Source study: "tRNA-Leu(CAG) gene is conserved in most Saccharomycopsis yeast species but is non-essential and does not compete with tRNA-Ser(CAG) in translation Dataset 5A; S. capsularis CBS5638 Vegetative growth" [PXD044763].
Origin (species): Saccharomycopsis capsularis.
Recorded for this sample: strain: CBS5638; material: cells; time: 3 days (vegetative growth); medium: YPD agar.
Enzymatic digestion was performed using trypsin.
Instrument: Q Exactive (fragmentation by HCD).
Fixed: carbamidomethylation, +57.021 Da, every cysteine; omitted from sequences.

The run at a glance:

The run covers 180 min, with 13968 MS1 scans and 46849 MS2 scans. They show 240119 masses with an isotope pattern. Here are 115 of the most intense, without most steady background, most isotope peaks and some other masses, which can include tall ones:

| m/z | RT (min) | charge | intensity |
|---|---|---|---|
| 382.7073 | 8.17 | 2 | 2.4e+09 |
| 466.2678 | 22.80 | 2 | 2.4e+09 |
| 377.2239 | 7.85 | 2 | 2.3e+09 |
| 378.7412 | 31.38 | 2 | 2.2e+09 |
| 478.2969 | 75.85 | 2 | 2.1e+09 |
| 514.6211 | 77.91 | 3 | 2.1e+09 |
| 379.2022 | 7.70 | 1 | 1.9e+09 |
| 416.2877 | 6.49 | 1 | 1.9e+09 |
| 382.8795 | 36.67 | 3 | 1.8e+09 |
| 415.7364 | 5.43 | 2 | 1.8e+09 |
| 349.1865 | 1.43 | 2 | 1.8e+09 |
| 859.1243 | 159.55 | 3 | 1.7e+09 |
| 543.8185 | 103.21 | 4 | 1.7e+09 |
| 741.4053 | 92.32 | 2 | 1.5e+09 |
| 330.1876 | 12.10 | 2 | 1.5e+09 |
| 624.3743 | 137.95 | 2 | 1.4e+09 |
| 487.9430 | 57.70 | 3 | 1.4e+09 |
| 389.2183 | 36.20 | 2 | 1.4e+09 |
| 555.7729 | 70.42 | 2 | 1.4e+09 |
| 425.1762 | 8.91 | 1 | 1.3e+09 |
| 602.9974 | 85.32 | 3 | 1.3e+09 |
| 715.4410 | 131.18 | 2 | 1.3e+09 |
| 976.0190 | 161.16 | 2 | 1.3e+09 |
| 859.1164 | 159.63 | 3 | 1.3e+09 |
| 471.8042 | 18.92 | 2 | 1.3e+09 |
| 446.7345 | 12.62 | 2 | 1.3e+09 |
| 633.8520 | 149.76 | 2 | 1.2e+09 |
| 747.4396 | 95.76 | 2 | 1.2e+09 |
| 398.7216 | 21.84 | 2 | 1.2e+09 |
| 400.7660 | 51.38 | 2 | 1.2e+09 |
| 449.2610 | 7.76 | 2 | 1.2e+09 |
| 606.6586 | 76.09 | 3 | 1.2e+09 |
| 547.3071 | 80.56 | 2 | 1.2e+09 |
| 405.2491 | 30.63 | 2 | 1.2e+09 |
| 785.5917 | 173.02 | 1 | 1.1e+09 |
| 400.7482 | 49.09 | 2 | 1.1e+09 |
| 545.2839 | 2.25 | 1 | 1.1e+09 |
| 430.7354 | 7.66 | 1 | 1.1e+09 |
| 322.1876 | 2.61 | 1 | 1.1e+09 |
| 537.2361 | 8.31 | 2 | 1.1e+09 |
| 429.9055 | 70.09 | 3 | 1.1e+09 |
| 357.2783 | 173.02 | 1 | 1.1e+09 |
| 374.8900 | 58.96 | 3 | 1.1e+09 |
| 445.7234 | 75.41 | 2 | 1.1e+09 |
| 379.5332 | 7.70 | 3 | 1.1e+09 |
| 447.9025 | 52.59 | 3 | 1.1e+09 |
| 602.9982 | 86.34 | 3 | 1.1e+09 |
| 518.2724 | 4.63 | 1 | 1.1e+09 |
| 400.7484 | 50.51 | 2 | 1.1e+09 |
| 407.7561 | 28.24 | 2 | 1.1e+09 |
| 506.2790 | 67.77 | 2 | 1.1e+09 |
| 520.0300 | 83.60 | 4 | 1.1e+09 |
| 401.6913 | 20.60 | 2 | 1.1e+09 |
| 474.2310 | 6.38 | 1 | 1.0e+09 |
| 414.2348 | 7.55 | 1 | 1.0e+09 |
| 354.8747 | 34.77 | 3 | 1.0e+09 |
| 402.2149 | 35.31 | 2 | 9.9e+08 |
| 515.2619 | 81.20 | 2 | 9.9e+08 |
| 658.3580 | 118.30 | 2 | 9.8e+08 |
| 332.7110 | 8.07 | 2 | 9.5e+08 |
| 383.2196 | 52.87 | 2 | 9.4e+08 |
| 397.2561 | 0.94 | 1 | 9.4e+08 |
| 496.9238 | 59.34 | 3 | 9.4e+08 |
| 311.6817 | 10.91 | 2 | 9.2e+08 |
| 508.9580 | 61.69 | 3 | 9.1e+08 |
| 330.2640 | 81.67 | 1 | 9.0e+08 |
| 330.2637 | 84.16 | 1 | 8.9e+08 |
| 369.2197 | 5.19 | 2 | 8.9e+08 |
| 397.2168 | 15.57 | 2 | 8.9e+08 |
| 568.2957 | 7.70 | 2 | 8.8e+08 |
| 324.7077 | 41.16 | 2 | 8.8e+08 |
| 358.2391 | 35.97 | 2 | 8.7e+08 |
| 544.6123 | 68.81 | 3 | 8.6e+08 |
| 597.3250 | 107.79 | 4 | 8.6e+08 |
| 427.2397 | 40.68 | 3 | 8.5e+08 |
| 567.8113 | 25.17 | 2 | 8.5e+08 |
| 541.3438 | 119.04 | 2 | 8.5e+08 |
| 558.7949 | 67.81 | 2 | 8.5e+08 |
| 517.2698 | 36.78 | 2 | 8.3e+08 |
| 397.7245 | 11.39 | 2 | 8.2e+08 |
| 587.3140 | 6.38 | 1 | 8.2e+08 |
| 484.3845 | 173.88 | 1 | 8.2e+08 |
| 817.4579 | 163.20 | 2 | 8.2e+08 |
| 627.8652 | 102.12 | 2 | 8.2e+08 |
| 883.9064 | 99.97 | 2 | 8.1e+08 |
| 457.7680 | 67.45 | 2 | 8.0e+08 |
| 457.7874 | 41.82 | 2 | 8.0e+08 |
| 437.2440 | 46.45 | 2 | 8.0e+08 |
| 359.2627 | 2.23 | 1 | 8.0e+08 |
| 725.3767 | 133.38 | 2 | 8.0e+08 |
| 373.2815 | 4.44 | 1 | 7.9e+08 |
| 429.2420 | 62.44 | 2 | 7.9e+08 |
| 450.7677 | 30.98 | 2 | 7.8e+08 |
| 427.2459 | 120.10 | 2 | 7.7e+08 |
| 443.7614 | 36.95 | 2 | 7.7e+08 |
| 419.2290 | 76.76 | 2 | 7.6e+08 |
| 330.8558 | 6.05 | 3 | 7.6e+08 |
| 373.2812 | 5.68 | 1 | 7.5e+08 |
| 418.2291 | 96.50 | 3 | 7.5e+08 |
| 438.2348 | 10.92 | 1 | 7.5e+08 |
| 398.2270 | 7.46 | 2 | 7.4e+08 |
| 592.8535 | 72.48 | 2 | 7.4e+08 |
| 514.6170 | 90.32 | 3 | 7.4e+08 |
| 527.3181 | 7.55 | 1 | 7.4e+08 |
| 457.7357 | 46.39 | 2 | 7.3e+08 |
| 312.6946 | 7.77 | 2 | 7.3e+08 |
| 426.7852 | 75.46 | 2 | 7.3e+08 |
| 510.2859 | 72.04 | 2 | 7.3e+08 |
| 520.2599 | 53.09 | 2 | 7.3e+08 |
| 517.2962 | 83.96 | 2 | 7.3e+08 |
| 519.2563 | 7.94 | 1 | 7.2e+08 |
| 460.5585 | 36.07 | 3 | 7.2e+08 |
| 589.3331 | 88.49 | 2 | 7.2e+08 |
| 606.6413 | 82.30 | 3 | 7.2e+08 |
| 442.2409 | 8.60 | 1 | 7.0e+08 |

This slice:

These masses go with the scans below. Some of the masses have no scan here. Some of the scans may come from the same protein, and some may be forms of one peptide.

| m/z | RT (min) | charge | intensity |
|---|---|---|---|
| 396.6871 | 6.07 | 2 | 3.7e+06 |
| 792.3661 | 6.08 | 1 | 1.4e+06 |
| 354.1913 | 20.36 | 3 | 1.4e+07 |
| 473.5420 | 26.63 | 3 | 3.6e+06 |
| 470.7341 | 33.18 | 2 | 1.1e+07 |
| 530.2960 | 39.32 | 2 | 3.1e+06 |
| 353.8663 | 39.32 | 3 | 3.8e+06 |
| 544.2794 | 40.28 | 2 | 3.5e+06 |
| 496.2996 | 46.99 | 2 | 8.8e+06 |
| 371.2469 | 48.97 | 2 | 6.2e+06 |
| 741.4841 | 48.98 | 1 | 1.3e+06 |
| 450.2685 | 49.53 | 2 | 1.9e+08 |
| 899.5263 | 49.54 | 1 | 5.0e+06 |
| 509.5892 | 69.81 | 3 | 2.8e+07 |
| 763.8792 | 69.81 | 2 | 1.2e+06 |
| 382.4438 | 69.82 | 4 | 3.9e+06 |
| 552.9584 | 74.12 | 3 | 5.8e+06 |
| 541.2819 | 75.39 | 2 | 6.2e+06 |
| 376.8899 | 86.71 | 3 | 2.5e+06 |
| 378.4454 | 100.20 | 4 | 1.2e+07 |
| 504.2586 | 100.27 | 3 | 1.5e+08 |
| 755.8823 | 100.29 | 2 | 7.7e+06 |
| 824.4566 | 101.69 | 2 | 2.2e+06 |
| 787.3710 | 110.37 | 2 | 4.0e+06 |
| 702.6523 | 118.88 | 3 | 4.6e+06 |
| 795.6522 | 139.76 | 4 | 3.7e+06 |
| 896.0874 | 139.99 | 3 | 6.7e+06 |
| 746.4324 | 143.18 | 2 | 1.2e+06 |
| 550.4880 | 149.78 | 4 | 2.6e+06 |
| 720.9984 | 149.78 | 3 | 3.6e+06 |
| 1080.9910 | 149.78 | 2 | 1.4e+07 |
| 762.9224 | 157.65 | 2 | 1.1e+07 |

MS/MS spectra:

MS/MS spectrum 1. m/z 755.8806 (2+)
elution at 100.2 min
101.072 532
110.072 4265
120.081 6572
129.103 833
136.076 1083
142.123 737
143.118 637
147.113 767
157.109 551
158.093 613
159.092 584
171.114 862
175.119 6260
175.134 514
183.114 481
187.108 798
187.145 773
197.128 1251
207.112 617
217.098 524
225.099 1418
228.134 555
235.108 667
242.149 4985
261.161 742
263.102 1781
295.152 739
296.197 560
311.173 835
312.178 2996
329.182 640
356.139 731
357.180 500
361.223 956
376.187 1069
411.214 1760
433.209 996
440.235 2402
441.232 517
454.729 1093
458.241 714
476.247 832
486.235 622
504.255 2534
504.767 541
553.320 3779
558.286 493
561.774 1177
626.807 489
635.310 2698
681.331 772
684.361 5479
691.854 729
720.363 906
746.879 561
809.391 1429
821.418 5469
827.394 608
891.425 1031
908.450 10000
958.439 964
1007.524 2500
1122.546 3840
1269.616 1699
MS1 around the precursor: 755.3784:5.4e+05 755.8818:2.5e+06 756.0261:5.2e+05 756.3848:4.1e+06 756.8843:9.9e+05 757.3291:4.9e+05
Potential peptides:
1) AGIFDVSHMLQHR (99%)
From: Aminomethyltransferase (DASC09_028200, A0AAV5QMD1, Saccharomycopsis crataegensis)
Peak identities:
101.072	a2
110.072	H immonium
120.081	F immonium
143.118	internal-GI-CO
157.109	y1-H2O
158.093	y1-NH3
171.114	internal-GI
175.119	y1
187.108	internal-VS
225.099	internal-SH
235.108	internal-FD-CO
242.149	b3
261.161	internal-IF
263.102	internal-FD
295.152	y2-NH3
312.178	y2
356.139	internal-SHM
376.187	internal-IFD
411.214	y6^2+
433.209	internal-GIFD
440.235	y3
454.729	y7^2+
486.235	b5-H2O
553.320	y4
561.774	y9^2+
635.310	y10^2+
684.361	y5
691.854	y11^2+
720.363	y12^2+
746.879	parent-H2O^2+
809.391	b8-H2O
821.418	y6
891.425	y7-NH3
908.450	y7
958.439	b9
1007.524	y8
1122.546	y9
1269.616	y10

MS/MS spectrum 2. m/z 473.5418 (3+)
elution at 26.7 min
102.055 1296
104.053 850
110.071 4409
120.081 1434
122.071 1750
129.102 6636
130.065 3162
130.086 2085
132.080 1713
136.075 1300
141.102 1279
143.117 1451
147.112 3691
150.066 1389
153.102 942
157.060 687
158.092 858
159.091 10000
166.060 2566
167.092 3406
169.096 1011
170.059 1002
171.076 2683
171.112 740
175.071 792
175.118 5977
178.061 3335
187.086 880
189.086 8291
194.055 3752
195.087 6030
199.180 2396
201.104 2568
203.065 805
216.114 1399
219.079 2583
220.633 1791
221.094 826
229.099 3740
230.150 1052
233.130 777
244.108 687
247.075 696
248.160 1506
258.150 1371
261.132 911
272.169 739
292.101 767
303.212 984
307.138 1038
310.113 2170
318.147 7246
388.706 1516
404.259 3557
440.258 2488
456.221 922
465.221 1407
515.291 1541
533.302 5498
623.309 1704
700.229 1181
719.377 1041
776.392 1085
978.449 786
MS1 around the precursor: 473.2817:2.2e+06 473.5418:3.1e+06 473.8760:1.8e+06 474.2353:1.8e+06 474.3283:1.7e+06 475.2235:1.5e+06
Potential peptides:
1) GHDMSDGWETKR (99%)
From: allantoicase (DASC09_032760, A0AAV5QML4, Saccharomycopsis crataegensis)
Peak identities:
102.055	E immonium
104.053	M immonium
110.071	H immonium
158.092	y1-NH3
159.091	W immonium
167.092	a2
175.118	y1
195.087	b2
258.150	y4-H2O^2+
292.101	b3-H2O
303.212	y2
310.113	b3
388.706	y6^2+
404.259	y3
515.291	y4-H2O
533.302	y4
700.229	b7
719.377	y5
776.392	y6
978.449	y8

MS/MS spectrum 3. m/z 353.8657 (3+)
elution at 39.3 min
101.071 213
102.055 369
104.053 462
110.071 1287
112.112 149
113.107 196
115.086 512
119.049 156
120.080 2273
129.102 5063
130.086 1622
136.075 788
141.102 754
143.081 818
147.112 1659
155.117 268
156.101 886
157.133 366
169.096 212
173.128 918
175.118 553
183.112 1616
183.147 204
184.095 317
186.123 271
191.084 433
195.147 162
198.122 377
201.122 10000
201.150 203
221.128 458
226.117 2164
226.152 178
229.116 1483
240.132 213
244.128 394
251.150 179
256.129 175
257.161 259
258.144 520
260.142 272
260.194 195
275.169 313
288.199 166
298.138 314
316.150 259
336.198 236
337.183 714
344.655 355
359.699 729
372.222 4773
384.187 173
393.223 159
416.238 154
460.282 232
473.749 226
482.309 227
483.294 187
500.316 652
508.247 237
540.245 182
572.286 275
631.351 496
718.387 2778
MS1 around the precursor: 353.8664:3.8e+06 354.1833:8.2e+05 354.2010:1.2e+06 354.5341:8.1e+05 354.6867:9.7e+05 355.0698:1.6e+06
Potential peptides:
1) LN(+0.98)ISMKPQK (99%)
From: Translation initiation factor RLI1 (DASC09_002860, A0AAV5QDY8, Saccharomycopsis crataegensis)
Peak identities:
101.071	Q immonium
104.053	M immonium
129.102	y1-H2O
130.086	y1-NH3
147.112	y1
198.122	internal-PQ-CO
201.122	a2
226.117	internal-PQ
226.152	internal-KP
229.116	b2
240.132	y6^3+
257.161	y2-H2O
258.144	y2-NH3
260.142	internal-MK
275.169	y2
298.138	internal-N(+0.98)IS-H2O
316.150	internal-N(+0.98)IS
359.699	y6^2+
372.222	y3
416.238	y7^2+
473.749	y8^2+
482.309	y4-H2O
483.294	y4-NH3
500.316	y4
631.351	y5
718.387	y6

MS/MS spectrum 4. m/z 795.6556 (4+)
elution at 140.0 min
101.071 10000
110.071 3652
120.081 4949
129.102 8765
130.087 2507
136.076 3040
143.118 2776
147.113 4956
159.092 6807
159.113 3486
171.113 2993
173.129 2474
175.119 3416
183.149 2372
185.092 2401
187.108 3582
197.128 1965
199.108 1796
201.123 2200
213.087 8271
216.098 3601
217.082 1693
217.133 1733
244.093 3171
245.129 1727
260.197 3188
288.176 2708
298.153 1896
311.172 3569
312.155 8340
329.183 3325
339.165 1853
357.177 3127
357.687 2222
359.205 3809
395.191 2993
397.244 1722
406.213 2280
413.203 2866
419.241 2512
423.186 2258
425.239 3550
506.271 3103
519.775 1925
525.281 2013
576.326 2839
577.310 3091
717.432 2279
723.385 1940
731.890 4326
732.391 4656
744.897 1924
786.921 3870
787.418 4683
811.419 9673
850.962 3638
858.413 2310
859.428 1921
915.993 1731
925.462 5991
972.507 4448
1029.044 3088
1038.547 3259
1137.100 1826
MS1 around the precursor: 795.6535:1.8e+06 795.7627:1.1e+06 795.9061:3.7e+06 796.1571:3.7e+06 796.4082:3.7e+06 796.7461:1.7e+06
Potential peptides:
1) KWPTVDMPFSETGIQPDVIINPHAFPSR (90%)
From: DNA-directed RNA polymerase (DASC09_022120, A0AAV5QJB3, Saccharomycopsis crataegensis)
Peak identities:
101.071	Q immonium
110.071	H immonium
120.081	F immonium
159.092	W immonium
175.119	y1
245.129	y2-NH3
298.153	b2-NH3
312.155	internal-PDV
357.687	y6^2+
359.205	y3
406.213	y7^2+
413.203	internal-PTVD
425.239	internal-PDVI
506.271	y4
519.775	y9^2+
576.326	y10^2+
577.310	y5
723.385	y13-NH3^2+
731.890	y13^2+
732.391	y13^2+ isotope
786.921	y14-H2O^2+
787.418	y14-NH3^2+
811.419	y7
858.413	b7
859.428	b15^2+
925.462	y8
1038.547	y9

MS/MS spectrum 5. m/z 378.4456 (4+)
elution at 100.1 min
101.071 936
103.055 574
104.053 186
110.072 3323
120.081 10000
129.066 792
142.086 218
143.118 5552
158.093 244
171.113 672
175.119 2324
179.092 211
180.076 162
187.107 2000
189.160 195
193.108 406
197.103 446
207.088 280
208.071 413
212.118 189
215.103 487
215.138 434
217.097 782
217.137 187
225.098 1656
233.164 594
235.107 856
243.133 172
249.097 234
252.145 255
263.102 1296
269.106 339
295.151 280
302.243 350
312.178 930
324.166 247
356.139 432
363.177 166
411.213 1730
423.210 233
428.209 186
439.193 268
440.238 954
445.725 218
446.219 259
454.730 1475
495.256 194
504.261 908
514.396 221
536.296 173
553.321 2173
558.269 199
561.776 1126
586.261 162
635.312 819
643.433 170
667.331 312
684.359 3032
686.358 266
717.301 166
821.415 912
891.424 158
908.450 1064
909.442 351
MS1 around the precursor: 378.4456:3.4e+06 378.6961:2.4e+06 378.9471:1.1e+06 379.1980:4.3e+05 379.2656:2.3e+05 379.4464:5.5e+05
The same neutral mass as scan 1, at another charge and at about the same time. The peaks in common include that scan's y4, y5, y6, y6^2+, y7, y7^2+, y9^2+ and y10^2+.
Potential peptides:
1) AGIFDVSHMLQHR (99%)
From: Aminomethyltransferase (DASC09_028200, A0AAV5QMD1, Saccharomycopsis crataegensis)
Peak identities:
101.071	a2
104.053	M immonium
110.072	H immonium
120.081	F immonium
129.066	b2
143.118	internal-GI-CO
158.093	y1-NH3
171.113	internal-GI
175.119	y1
187.107	internal-VS
197.103	internal-SH-CO
207.088	internal-SH-H2O
215.103	internal-DV
225.098	internal-SH
235.107	internal-FD-CO
263.102	internal-FD
269.106	internal-HM
295.151	y2-NH3
312.178	y2
324.166	internal-VSH
356.139	internal-SHM
411.213	y6^2+
423.210	y3-NH3
439.193	internal-DVSH
440.238	y3
445.725	y7-H2O^2+
446.219	b12^3+
454.730	y7^2+
495.256	y8-H2O^2+
504.261	y8^2+
536.296	y4-NH3
553.321	y4
561.776	y9^2+
635.312	y10^2+
667.331	y5-NH3
684.359	y5
821.415	y6
891.424	y7-NH3
908.450	y7

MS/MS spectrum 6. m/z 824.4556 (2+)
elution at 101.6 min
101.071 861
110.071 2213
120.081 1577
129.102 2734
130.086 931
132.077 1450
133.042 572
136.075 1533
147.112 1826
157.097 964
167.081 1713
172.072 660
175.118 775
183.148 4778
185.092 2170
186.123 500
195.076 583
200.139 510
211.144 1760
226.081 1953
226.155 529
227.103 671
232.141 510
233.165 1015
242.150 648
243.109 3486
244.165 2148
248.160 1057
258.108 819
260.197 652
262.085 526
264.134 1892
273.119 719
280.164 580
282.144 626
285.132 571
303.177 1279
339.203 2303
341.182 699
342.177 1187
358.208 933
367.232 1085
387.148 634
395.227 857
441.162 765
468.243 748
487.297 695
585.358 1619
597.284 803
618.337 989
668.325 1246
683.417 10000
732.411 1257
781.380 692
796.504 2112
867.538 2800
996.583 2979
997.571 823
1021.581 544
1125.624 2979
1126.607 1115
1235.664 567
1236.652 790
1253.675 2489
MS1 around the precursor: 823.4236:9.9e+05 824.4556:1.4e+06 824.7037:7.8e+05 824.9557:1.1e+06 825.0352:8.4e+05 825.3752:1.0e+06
Potential peptides:
1) PSPIQEEAIPVALAGR (99%)
From: ATP-dependent RNA helicase DHH1 (DASC09_008860, A0AAV5QFQ7, Saccharomycopsis crataegensis)
Peak identities:
101.071	Q immonium
157.097	a2
167.081	b2-H2O
175.118	y1
183.148	internal-PI-CO
185.092	b2
211.144	internal-PI
232.141	y2
242.150	internal-IQ
258.108	internal-QE
264.134	b3-H2O
282.144	b3
303.177	y3
339.203	internal-PIQ
367.232	a4
387.148	internal-QEE
395.227	b4
468.243	internal-PIQE
487.297	y5
597.284	internal-PIQEE
618.337	y12-H2O^2+
668.325	internal-PIQEEA
683.417	y7
732.411	y14^2+
796.504	y8
867.538	y9
996.583	y10
1125.624	y11
1235.664	y12-H2O
1236.652	y12-NH3
1253.675	y12

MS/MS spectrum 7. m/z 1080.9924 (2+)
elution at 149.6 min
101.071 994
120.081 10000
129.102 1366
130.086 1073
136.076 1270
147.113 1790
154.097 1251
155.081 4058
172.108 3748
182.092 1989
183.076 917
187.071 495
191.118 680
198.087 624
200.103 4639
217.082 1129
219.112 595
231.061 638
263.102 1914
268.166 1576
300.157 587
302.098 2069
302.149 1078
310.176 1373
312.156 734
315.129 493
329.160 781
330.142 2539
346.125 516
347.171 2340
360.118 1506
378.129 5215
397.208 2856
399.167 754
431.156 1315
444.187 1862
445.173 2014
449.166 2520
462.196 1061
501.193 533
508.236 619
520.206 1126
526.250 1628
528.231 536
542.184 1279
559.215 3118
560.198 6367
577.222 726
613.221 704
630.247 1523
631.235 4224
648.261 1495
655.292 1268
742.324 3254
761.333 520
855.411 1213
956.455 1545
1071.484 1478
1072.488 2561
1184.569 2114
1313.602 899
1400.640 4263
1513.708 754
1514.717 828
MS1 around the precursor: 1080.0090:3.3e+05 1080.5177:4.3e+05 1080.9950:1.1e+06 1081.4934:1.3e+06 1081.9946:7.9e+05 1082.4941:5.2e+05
Potential peptides:
1) QAFDDAISELDTLSEESYK (99%)
From: 14-3-3 family protein (DASC09_063320, A0AAV5QVW4, Saccharomycopsis crataegensis)
Peak identities:
101.071	a1
120.081	F immonium
129.102	y1-H2O
130.086	y1-NH3
136.076	Y immonium
147.113	y1
172.108	a2
182.092	b2-H2O
183.076	b2-NH3
187.071	internal-DA
191.118	internal-AF-CO
200.103	b2
217.082	internal-SE
219.112	internal-AF
231.061	internal-DD
263.102	internal-FD
300.157	internal-DAI
302.098	internal-DDA
310.176	y2
329.160	b3-H2O
330.142	b3-NH3
346.125	internal-SEE
347.171	b3
378.129	internal-FDD
397.208	y3
444.187	b4-H2O
445.173	b4-NH3
449.166	internal-AFDD
462.196	b4
508.236	y4-H2O
526.250	y4
559.215	b5-H2O
560.198	b5-NH3
577.222	b5
630.247	b6-H2O
631.235	b6-NH3
648.261	b6
655.292	y5
742.324	y6
855.411	y7
956.455	y8
1071.484	y9
1072.488	parent-NH3^2+
1184.569	y10
1313.602	y11
1400.640	y12

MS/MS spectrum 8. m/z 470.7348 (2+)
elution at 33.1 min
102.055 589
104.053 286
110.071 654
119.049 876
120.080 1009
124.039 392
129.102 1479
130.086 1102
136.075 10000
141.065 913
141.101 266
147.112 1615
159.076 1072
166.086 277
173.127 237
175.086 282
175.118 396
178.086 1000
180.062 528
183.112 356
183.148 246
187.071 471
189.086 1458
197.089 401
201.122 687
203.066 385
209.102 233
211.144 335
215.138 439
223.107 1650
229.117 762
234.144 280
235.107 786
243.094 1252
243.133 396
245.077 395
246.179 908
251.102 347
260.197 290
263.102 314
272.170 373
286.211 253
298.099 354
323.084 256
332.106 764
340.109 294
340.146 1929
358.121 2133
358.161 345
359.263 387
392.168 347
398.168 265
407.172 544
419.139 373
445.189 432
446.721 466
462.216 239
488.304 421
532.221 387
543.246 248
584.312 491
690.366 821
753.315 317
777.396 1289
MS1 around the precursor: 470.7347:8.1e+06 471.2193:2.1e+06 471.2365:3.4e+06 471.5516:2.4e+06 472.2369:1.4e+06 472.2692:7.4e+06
Potential peptides:
1) YSSDELVK (98%)
From: S-adenosylmethionine synthase (DASC09_001900, A0AAV5QEI2, Saccharomycopsis crataegensis)
Peak identities:
102.055	E immonium
129.102	y1-H2O
130.086	y1-NH3
136.075	Y immonium
147.112	y1
223.107	a2
246.179	y2
251.102	b2
332.106	internal-SDE
340.146	internal-DEL-H2O
358.161	internal-DEL
359.263	y3
419.139	internal-SSDE
445.189	internal-SDEL
462.216	parent-NH3^2+
488.304	y4
690.366	y6
777.396	y7

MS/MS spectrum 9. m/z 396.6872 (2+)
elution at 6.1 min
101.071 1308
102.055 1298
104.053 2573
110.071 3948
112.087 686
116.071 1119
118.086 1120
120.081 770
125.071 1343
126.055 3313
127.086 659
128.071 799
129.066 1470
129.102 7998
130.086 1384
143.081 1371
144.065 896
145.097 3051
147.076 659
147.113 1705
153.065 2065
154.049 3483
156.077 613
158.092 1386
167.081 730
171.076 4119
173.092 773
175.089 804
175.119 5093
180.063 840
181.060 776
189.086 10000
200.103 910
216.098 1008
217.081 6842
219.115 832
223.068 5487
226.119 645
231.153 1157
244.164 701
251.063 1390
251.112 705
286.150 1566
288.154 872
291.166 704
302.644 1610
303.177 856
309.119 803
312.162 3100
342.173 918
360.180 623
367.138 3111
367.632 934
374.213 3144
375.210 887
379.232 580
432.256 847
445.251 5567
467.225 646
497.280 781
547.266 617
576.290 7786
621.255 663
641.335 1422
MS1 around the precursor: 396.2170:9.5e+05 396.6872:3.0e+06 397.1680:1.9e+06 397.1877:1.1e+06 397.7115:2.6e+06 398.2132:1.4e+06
Potential peptides:
1) SEMAAQR (95%)
From: Translation initiation factor eIF3 core subunit A (DASC09_051880, A0AAV5QSH3, Saccharomycopsis crataegensis)
Peak identities:
101.071	Q immonium
102.055	E immonium
104.053	M immonium
112.087	R-NH3 immonium
158.092	y1-NH3
175.119	y1
189.086	a2
217.081	b2
286.150	y2-NH3
303.177	y2
374.213	y3
445.251	y4
576.290	y5

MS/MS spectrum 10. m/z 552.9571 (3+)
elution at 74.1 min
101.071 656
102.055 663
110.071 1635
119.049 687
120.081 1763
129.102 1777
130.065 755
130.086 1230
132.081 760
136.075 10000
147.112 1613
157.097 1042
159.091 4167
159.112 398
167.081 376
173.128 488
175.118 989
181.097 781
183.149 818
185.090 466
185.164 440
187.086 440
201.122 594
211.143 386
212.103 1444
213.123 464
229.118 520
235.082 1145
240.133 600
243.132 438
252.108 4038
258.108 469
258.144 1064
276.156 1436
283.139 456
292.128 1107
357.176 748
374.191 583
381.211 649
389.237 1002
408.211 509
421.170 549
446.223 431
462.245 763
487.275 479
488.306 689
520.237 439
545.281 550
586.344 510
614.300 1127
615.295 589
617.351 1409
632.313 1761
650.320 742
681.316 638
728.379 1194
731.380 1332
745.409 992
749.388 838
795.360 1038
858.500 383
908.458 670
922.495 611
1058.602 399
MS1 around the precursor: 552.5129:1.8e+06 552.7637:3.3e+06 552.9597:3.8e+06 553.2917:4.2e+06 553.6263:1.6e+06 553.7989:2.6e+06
Potential peptides:
1) NHPITSVYQEVIEK (99%)
From: Eukaryotic translation initiation factor 3 subunit E (INT6, A0AAV5QUE9, Saccharomycopsis crataegensis)
Peak identities:
101.071	Q immonium
102.055	E immonium
110.071	H immonium
129.102	y1-H2O
130.086	y1-NH3
136.075	Y immonium
147.112	y1
183.149	internal-PI-CO
201.122	internal-EV-CO
211.143	internal-PI
229.118	internal-EV
235.082	b2-NH3
243.132	internal-IE
252.108	b2
258.108	internal-QE
258.144	y2-H2O
276.156	y2
292.128	internal-YQ
357.176	internal-QEV
389.237	y3
421.170	internal-YQE
446.223	y7-NH3^2+
462.245	b4
488.306	y4
520.237	internal-VYQE
545.281	b5-H2O
617.351	y5
632.313	b6-H2O
650.320	b6
728.379	y6-NH3
731.380	b7-H2O
745.409	y6
749.388	b7
908.458	y7

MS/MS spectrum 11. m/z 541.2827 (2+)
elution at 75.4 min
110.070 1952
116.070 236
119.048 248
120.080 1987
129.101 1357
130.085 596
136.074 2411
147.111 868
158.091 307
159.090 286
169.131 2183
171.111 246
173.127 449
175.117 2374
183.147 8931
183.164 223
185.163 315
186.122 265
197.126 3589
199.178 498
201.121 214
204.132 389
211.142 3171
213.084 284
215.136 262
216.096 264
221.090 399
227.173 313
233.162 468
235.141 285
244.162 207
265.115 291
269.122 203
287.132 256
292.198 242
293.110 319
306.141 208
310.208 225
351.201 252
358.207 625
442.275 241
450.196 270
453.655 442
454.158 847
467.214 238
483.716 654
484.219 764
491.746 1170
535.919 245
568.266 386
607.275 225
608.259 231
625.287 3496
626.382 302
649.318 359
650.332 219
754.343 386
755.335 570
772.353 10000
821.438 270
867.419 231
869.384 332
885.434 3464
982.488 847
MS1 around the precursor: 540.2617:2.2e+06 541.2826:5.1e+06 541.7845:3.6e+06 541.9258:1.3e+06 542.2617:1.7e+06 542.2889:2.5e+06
Potential peptides: no peptide assigned

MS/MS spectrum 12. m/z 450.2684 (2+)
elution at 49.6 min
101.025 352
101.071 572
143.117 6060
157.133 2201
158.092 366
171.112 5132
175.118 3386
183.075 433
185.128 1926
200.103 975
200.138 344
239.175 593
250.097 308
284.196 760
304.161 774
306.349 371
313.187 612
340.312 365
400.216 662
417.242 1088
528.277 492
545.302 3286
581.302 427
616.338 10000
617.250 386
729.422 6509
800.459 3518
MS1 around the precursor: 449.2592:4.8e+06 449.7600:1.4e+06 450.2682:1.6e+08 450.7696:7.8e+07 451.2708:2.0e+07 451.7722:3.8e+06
Potential peptides:
1) VAIAQLER (99%)
From: 40S ribosomal protein S25 (DASC09_033450, A0AAV5QNX9, Saccharomycopsis crataegensis)
Peak identities:
101.071	Q immonium
143.117	a2
157.133	internal-AI-CO
158.092	y1-NH3
171.112	b2
175.118	y1
185.128	internal-AI
200.103	internal-AQ
284.196	b3
304.161	y2
313.187	internal-IAQ
400.216	y3-NH3
417.242	y3
528.277	y4-NH3
545.302	y4
616.338	y5
729.422	y6
800.459	y7

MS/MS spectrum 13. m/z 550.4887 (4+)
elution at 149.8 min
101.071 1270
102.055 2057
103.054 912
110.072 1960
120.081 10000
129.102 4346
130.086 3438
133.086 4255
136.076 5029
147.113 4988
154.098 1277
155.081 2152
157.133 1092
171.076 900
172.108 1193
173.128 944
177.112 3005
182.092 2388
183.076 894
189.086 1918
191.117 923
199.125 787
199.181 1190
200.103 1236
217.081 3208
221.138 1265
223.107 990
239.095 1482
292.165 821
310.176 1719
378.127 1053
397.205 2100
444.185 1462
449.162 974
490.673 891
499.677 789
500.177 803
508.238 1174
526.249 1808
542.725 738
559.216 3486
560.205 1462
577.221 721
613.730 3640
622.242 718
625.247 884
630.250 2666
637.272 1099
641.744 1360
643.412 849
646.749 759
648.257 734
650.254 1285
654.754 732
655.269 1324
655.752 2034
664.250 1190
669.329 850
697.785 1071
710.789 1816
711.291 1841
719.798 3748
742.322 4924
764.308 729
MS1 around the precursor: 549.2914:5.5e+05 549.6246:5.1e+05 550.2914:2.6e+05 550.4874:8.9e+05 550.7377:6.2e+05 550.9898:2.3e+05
Against scan 7, the neutral mass is about 37.96 Da heavier. The peaks in common include that scan's b2, b5, b6, y1, y2, y3, y4 and y6.
Potential peptides:
1) QAFDDAISELDTLSEESYK + a potassium ion in place of a proton (+37.956 Da) (site open) (90%)
From: 14-3-3 family protein (DASC09_063320, A0AAV5QVW4, Saccharomycopsis crataegensis)
Peak identities:
101.071	a1
102.055	E immonium
120.081	F immonium
129.102	y1-H2O
130.086	y1-NH3
136.076	Y immonium
147.113	y1
172.108	a2
182.092	b2-H2O
183.076	b2-NH3
189.086	internal-SE-CO
200.103	b2
217.081	internal-SE
292.165	y2-H2O
310.176	y2
378.127	internal-FDD
397.205	y3
444.185	b4-H2O
449.162	internal-AFDD
508.238	y4-H2O
526.249	y4
559.216	b5-H2O
560.205	b5-NH3
577.221	b5
630.250	b6-H2O
637.272	y5-H2O
648.257	b6
710.789	y12-H2O^2+
711.291	y12-NH3^2+
719.798	y12^2+
742.322	y6

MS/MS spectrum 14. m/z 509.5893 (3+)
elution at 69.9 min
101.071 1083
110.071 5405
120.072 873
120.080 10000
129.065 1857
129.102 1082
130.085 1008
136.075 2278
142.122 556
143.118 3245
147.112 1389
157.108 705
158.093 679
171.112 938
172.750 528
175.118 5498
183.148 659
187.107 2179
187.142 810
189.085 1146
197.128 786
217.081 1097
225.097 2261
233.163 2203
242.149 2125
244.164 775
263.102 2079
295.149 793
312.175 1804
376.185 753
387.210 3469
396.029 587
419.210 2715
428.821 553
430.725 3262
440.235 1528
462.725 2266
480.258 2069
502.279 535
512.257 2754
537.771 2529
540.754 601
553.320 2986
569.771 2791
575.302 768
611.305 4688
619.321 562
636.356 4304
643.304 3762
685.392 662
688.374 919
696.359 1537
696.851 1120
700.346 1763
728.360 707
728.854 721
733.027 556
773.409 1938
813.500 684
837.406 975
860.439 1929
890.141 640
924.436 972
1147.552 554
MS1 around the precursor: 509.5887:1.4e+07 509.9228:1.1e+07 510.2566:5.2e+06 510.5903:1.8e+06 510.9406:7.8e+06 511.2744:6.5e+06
Compared with scan 5, the neutral mass is about 15.99 Da heavier. Recurring here: scan 5's b2, y1, y2, y3 and y4. Moved by the same mass, divided by the ion's charge: that scan's y5 to 700.346, y6 to 837.406, y6^2+ to 419.210, y7 to 924.436, y7^2+ to 462.725.
Potential peptides:
1) AGIFDVSHM(+15.99)LQHR (99%)
From: Aminomethyltransferase (DASC09_028200, A0AAV5QMD1, Saccharomycopsis crataegensis)
Peak identities:
101.071	a2
110.071	H immonium
120.080	F immonium
129.065	b2
143.118	internal-GI-CO
157.108	y1-H2O
158.093	y1-NH3
171.112	internal-GI
175.118	y1
187.107	internal-VS
225.097	internal-SH
242.149	b3
263.102	internal-FD
295.149	y2-NH3
312.175	y2
376.185	internal-IFD
387.210	y6-CH4SO^2+
419.210	y6^2+
430.725	y7-CH4SO^2+
440.235	y3
462.725	y7^2+
480.258	y8-CH4SO^2+
512.257	y8^2+
537.771	y9-CH4SO^2+
553.320	y4
569.771	y9^2+
611.305	y10-CH4SO^2+
636.356	y5-CH4SO
643.304	y10^2+
696.359	y12-CH4SO^2+
700.346	y5
728.360	y12^2+
773.409	y6-CH4SO
837.406	y6
860.439	y7-CH4SO
924.436	y7

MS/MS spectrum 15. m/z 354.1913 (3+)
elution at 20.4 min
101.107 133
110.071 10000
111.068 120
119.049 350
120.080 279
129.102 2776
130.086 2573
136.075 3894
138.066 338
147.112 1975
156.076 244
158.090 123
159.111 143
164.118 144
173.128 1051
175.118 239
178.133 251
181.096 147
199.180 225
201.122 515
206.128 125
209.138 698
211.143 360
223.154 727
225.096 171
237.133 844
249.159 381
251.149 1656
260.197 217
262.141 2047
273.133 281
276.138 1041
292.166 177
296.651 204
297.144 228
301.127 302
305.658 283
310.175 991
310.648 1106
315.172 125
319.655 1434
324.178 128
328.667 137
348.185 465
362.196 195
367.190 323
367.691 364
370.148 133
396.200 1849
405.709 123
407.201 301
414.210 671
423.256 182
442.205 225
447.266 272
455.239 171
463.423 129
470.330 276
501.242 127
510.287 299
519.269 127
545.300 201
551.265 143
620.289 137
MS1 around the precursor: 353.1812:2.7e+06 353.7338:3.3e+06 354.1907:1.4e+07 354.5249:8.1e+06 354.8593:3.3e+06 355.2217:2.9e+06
Potential peptides:
1) HLYHSLYK (99%)
From: Ribosomal protein L19 (DASC09_034210, A0AAV5QN92, Saccharomycopsis crataegensis)
Peak identities:
101.107	K immonium
110.071	H immonium
129.102	y1-H2O
130.086	y1-NH3
136.075	Y immonium
147.112	y1
173.128	internal-SL-CO
201.122	internal-SL
223.154	a2
225.096	internal-HS
251.149	b2
273.133	internal-YH-CO
276.138	b4^2+
292.166	y2-H2O
301.127	internal-YH
310.175	y2
310.648	b5-H2O^2+
315.172	y5-H2O^2+
319.655	b5^2+
324.178	y5^2+
348.185	parent-H2O^3+
367.190	b6-H2O^2+
396.200	b3-H2O
405.709	y6^2+
414.210	b3
423.256	y3
501.242	internal-LYHS
510.287	y4
551.265	b4
620.289	b5-H2O

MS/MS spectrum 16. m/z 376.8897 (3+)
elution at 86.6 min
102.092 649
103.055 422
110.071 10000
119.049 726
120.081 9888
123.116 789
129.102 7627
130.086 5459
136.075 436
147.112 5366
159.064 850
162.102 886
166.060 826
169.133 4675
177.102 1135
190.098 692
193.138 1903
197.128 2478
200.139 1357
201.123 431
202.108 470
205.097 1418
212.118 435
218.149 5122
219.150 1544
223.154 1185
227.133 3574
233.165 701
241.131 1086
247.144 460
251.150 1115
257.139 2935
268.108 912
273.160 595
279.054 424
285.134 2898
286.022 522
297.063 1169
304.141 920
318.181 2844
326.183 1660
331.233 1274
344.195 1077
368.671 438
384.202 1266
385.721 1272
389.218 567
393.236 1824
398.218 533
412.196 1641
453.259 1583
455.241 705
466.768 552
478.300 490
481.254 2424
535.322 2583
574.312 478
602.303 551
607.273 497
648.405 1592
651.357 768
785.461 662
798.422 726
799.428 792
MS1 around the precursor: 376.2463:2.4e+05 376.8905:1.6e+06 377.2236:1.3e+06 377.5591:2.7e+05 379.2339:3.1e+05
Potential peptides:
1) PVFHIGFIAK (99%)
From: DNA-directed RNA polymerase subunit (DASC09_023300, A0AAV5QJ78, Saccharomycopsis crataegensis)
Peak identities:
110.071	H immonium
120.081	F immonium
129.102	y1-H2O
130.086	y1-NH3
147.112	y1
169.133	a2
177.102	internal-GF-CO
197.128	b2
200.139	y2-H2O
201.123	y2-NH3
205.097	internal-GF
218.149	y2
219.150	internal-VF-CO
223.154	internal-HI-CO
241.131	b4^2+
247.144	internal-VF
251.150	internal-HI
257.139	internal-FH-CO
285.134	internal-FH
318.181	internal-IGF
326.183	b6^2+
331.233	y3
344.195	b3
384.202	internal-VFH
389.218	internal-GFIA
393.236	y7^2+
398.218	internal-FHI
453.259	a4
455.241	internal-FHIG
466.768	y8^2+
478.300	y4
481.254	b4
535.322	y5
648.405	y6
651.357	b6
785.461	y7
798.422	b7

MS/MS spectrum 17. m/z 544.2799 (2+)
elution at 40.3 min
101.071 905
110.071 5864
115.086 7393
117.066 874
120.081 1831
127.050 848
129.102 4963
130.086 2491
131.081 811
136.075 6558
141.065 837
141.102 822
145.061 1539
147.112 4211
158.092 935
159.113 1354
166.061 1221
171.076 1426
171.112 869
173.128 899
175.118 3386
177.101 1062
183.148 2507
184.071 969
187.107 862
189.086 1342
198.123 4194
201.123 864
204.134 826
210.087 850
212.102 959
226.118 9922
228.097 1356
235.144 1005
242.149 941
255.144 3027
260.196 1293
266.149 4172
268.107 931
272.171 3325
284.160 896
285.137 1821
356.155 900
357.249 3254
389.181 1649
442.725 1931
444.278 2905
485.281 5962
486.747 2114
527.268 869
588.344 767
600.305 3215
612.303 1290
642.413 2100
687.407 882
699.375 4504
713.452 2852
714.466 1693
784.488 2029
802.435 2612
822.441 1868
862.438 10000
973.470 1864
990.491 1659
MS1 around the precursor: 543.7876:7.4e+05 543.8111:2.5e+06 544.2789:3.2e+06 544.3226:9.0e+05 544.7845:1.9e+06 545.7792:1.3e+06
Potential peptides:
1) PQYVDNVPR (99%)
From: Translation initiation factor RLI1 (DASC09_002860, A0AAV5QDY8, Saccharomycopsis crataegensis)
Peak identities:
101.071	Q immonium
136.075	Y immonium
158.092	y1-NH3
175.118	y1
198.123	a2
226.118	b2
255.144	y2-NH3
272.171	y2
389.181	b3
485.281	y4
486.747	y8-H2O^2+
600.305	y5
699.375	y6
862.438	y7
973.470	y8-NH3
990.491	y8

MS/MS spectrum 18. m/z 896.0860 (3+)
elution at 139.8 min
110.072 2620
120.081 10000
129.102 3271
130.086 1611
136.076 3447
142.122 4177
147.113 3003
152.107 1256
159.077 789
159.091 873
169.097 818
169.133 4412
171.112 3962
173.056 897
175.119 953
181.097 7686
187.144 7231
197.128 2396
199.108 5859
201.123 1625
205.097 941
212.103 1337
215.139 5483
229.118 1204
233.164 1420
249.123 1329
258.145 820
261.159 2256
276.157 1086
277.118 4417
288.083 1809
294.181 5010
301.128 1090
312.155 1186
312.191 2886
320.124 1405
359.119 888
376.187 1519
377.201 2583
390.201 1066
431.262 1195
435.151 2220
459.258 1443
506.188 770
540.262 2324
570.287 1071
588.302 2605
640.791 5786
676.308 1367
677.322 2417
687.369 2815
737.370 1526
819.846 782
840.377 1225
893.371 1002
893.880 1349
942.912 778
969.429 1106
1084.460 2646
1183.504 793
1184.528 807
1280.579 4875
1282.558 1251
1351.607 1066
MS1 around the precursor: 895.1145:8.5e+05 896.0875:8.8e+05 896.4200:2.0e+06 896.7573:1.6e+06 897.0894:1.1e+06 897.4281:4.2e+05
Potential peptides: unknown

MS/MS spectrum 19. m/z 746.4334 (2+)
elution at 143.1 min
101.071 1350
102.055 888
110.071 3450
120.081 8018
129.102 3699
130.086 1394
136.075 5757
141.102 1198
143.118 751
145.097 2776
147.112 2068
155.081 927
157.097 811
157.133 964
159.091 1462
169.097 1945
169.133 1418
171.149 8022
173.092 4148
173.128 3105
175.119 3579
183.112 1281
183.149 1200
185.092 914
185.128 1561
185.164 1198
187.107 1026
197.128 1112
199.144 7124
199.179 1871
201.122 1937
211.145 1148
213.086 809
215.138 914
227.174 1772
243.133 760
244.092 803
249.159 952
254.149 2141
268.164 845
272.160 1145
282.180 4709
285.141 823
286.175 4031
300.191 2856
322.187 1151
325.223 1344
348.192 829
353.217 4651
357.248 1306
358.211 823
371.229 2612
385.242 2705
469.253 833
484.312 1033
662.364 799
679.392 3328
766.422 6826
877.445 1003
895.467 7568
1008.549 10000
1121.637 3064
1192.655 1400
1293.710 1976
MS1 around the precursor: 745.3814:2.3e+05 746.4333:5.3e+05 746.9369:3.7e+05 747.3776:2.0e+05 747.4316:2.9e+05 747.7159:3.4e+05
Potential peptides: no confident match

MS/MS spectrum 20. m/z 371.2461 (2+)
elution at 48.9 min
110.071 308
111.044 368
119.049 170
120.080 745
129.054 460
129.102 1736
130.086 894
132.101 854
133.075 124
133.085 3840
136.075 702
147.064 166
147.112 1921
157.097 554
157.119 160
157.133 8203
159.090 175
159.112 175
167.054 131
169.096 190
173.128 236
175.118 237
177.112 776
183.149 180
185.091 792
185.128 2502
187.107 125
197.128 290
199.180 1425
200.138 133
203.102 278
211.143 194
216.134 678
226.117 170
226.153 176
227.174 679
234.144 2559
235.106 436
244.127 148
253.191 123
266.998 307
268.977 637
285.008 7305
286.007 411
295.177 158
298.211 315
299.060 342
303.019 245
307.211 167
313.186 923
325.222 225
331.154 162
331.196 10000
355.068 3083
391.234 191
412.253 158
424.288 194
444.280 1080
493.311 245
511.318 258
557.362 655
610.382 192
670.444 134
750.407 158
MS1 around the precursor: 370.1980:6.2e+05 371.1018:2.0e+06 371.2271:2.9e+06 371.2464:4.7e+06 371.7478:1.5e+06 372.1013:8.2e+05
Potential peptides:
1) ALLIPSK (98%)
From: ATP-binding cassette glutathione S-conjugate transporter (DASC09_013370, A0AAV5QHA9, Saccharomycopsis crataegensis)
Peak identities:
129.102	y1-H2O
130.086	y1-NH3
147.112	y1
157.097	internal-PS-CO
157.133	a2
183.149	internal-IP-CO
185.091	internal-PS
185.128	b2
199.180	internal-LL-CO
211.143	internal-IP
216.134	y2-H2O
227.174	internal-LL
234.144	y2
298.211	b3
313.186	y3-H2O
331.196	y3
444.280	y4
557.362	y5
670.444	y6

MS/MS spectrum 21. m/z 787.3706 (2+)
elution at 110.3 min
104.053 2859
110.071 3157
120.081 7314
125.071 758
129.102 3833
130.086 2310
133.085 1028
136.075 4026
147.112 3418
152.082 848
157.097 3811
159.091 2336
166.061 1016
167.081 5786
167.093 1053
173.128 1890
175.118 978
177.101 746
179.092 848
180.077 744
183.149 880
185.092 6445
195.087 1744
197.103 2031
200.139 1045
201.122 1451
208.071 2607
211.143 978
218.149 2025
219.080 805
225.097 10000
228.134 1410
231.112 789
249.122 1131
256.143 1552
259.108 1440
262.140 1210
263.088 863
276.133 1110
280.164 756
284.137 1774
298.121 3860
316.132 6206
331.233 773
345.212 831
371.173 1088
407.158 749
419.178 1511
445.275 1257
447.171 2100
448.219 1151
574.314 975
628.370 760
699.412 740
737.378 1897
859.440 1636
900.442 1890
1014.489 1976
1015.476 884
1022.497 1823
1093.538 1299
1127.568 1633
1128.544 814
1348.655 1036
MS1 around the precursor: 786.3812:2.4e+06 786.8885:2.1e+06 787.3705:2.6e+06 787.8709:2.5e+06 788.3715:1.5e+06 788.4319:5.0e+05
Potential peptides:
1) PSMMLNYYENLAK (99%)
From: Translation initiation factor eIF3 core subunit A (DASC09_051880, A0AAV5QSH3, Saccharomycopsis crataegensis)
Peak identities:
104.053	M immonium
129.102	y1-H2O
130.086	y1-NH3
136.075	Y immonium
147.112	y1
157.097	a2
167.081	b2-H2O
185.092	b2
200.139	y2-H2O
201.122	y2-NH3
218.149	y2
219.080	internal-SM
228.134	internal-LN
263.088	internal-MM
298.121	b3-H2O
316.132	b3
331.233	y3
407.158	internal-YEN
419.178	a4
445.275	y4
447.171	b4
574.314	y5
737.378	y6
900.442	y7
1014.489	y8
1127.568	y9

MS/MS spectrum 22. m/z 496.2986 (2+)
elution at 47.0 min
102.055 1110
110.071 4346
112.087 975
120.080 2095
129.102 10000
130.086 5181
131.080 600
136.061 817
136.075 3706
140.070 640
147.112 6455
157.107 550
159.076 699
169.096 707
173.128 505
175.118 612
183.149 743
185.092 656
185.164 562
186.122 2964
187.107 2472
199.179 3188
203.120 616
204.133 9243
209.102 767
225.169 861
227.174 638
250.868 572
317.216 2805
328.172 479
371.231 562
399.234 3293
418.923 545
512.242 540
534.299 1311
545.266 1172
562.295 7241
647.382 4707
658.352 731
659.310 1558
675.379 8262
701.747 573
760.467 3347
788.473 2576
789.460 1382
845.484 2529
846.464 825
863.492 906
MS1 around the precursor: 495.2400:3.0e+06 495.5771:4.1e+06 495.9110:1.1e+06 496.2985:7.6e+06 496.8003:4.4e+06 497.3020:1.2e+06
Potential peptides: not identified

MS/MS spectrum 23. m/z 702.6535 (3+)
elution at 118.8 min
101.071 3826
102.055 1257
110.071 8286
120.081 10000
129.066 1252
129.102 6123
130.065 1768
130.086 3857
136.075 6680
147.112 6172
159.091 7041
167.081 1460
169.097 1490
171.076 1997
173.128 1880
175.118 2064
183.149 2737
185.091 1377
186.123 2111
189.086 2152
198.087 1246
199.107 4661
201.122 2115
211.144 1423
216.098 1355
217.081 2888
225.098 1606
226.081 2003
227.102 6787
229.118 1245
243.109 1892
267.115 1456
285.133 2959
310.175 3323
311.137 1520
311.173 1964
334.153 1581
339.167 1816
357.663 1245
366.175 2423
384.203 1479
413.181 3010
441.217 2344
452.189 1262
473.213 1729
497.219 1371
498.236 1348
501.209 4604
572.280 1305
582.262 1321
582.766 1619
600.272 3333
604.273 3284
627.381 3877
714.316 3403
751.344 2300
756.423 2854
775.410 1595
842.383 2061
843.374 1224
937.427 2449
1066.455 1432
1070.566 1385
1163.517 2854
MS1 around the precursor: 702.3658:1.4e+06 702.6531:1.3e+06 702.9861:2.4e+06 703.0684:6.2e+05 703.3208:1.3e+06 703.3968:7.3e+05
Potential peptides:
1) TDFHVNQTPEWFYMYK (99%)
From: 3-hydroxyanthranilate 3,4-dioxygenase (BNA1, A0AAV5QPB3, Saccharomycopsis crataegensis)
Peak identities:
101.071	Q immonium
102.055	E immonium
110.071	H immonium
120.081	F immonium
129.102	y1-H2O
130.086	y1-NH3
136.075	Y immonium
147.112	y1
159.091	W immonium
189.086	a2
199.107	internal-TP
217.081	b2
227.102	internal-PE
243.109	internal-NQ
285.133	internal-FH
310.175	y2
311.137	internal-FY
334.153	internal-WF
357.663	b6^2+
384.203	internal-FHV
413.181	b7-NH3^2+
441.217	y3
473.213	a4
497.219	internal-WFY
501.209	b4
572.280	a5
582.262	y8^2+
582.766	y8^2+ isotope
600.272	b5
604.273	y4
714.316	b6
751.344	y5
842.383	b7
937.427	y6
1066.455	y7
1163.517	y8

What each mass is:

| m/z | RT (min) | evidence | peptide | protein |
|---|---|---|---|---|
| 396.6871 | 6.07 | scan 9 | SEMAAQR | Translation initiation factor eIF3 core subunit A (A0AAV5QSH3) |
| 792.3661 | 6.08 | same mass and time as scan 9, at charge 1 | SEMAAQR | Translation initiation factor eIF3 core subunit A (A0AAV5QSH3) |
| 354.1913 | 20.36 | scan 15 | HLYHSLYK | Ribosomal protein L19 (A0AAV5QN92) |
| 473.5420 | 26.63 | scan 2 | GHDMSDGWETKR | allantoicase (A0AAV5QML4) |
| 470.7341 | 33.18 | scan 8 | YSSDELVK | S-adenosylmethionine synthase (A0AAV5QEI2) |
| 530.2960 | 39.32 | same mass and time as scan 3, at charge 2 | LN(+0.98)ISMKPQK | Translation initiation factor RLI1 (A0AAV5QDY8) |
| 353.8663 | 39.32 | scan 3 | LN(+0.98)ISMKPQK | Translation initiation factor RLI1 (A0AAV5QDY8) |
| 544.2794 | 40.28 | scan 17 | PQYVDNVPR | Translation initiation factor RLI1 (A0AAV5QDY8) |
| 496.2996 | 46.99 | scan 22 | unknown | - |
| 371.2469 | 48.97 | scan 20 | ALLIPSK | ATP-binding cassette glutathione S-conjugate transporter (A0AAV5QHA9) |
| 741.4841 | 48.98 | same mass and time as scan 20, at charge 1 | ALLIPSK | ATP-binding cassette glutathione S-conjugate transporter (A0AAV5QHA9) |
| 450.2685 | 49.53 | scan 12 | VAIAQLER | 40S ribosomal protein S25 (A0AAV5QNX9) |
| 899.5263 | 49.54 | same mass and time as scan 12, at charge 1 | VAIAQLER | 40S ribosomal protein S25 (A0AAV5QNX9) |
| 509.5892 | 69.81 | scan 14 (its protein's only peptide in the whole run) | AGIFDVSHM(+15.99)LQHR | Aminomethyltransferase (A0AAV5QMD1) (rests on one peptide) |
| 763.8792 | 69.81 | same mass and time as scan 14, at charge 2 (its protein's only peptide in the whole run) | AGIFDVSHM(+15.99)LQHR | Aminomethyltransferase (A0AAV5QMD1) (rests on one peptide) |
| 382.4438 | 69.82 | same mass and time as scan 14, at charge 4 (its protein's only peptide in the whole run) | AGIFDVSHM(+15.99)LQHR | Aminomethyltransferase (A0AAV5QMD1) (rests on one peptide) |
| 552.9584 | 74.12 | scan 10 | NHPITSVYQEVIEK | INT6 |
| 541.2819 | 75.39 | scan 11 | unknown | - |
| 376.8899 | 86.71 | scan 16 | PVFHIGFIAK | DNA-directed RNA polymerase subunit (A0AAV5QJ78) |
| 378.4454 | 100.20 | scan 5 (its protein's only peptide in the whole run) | AGIFDVSHMLQHR | Aminomethyltransferase (A0AAV5QMD1) (rests on one peptide) |
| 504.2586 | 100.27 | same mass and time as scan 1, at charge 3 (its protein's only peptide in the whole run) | AGIFDVSHMLQHR | Aminomethyltransferase (A0AAV5QMD1) (rests on one peptide) |
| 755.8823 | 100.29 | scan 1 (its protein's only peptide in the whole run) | AGIFDVSHMLQHR | Aminomethyltransferase (A0AAV5QMD1) (rests on one peptide) |
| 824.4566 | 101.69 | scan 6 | PSPIQEEAIPVALAGR | ATP-dependent RNA helicase DHH1 (A0AAV5QFQ7) |
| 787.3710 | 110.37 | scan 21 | PSMMLNYYENLAK | Translation initiation factor eIF3 core subunit A (A0AAV5QSH3) |
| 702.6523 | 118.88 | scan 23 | TDFHVNQTPEWFYMYK | BNA1 |
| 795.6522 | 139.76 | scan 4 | KWPTVDMPFSETGIQPDVIINPHAFPSR | DNA-directed RNA polymerase (A0AAV5QJB3) |
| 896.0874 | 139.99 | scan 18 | unknown | - |
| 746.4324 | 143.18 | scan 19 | unknown | - |
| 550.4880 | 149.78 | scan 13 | QAFDDAISELDTLSEESYK and a potassium ion in place of a proton (+37.956 Da), position not fixed by the fragments | 14-3-3 family protein (A0AAV5QVW4) |
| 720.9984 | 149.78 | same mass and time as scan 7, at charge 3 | QAFDDAISELDTLSEESYK | 14-3-3 family protein (A0AAV5QVW4) |
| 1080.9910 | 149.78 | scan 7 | QAFDDAISELDTLSEESYK | 14-3-3 family protein (A0AAV5QVW4) |
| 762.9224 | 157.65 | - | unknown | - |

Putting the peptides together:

- Scans 3 and 17: 2 peptides of Translation initiation factor RLI1 (DASC09_002860, A0AAV5QDY8, Saccharomycopsis crataegensis). These scans cover residues 172-180 and 414-422 of its 609 residues.
- Scans 9 and 21: 2 peptides of Translation initiation factor eIF3 core subunit A (DASC09_051880, A0AAV5QSH3, Saccharomycopsis crataegensis). These scans cover residues 285-297 and 837-843 of its 936 residues.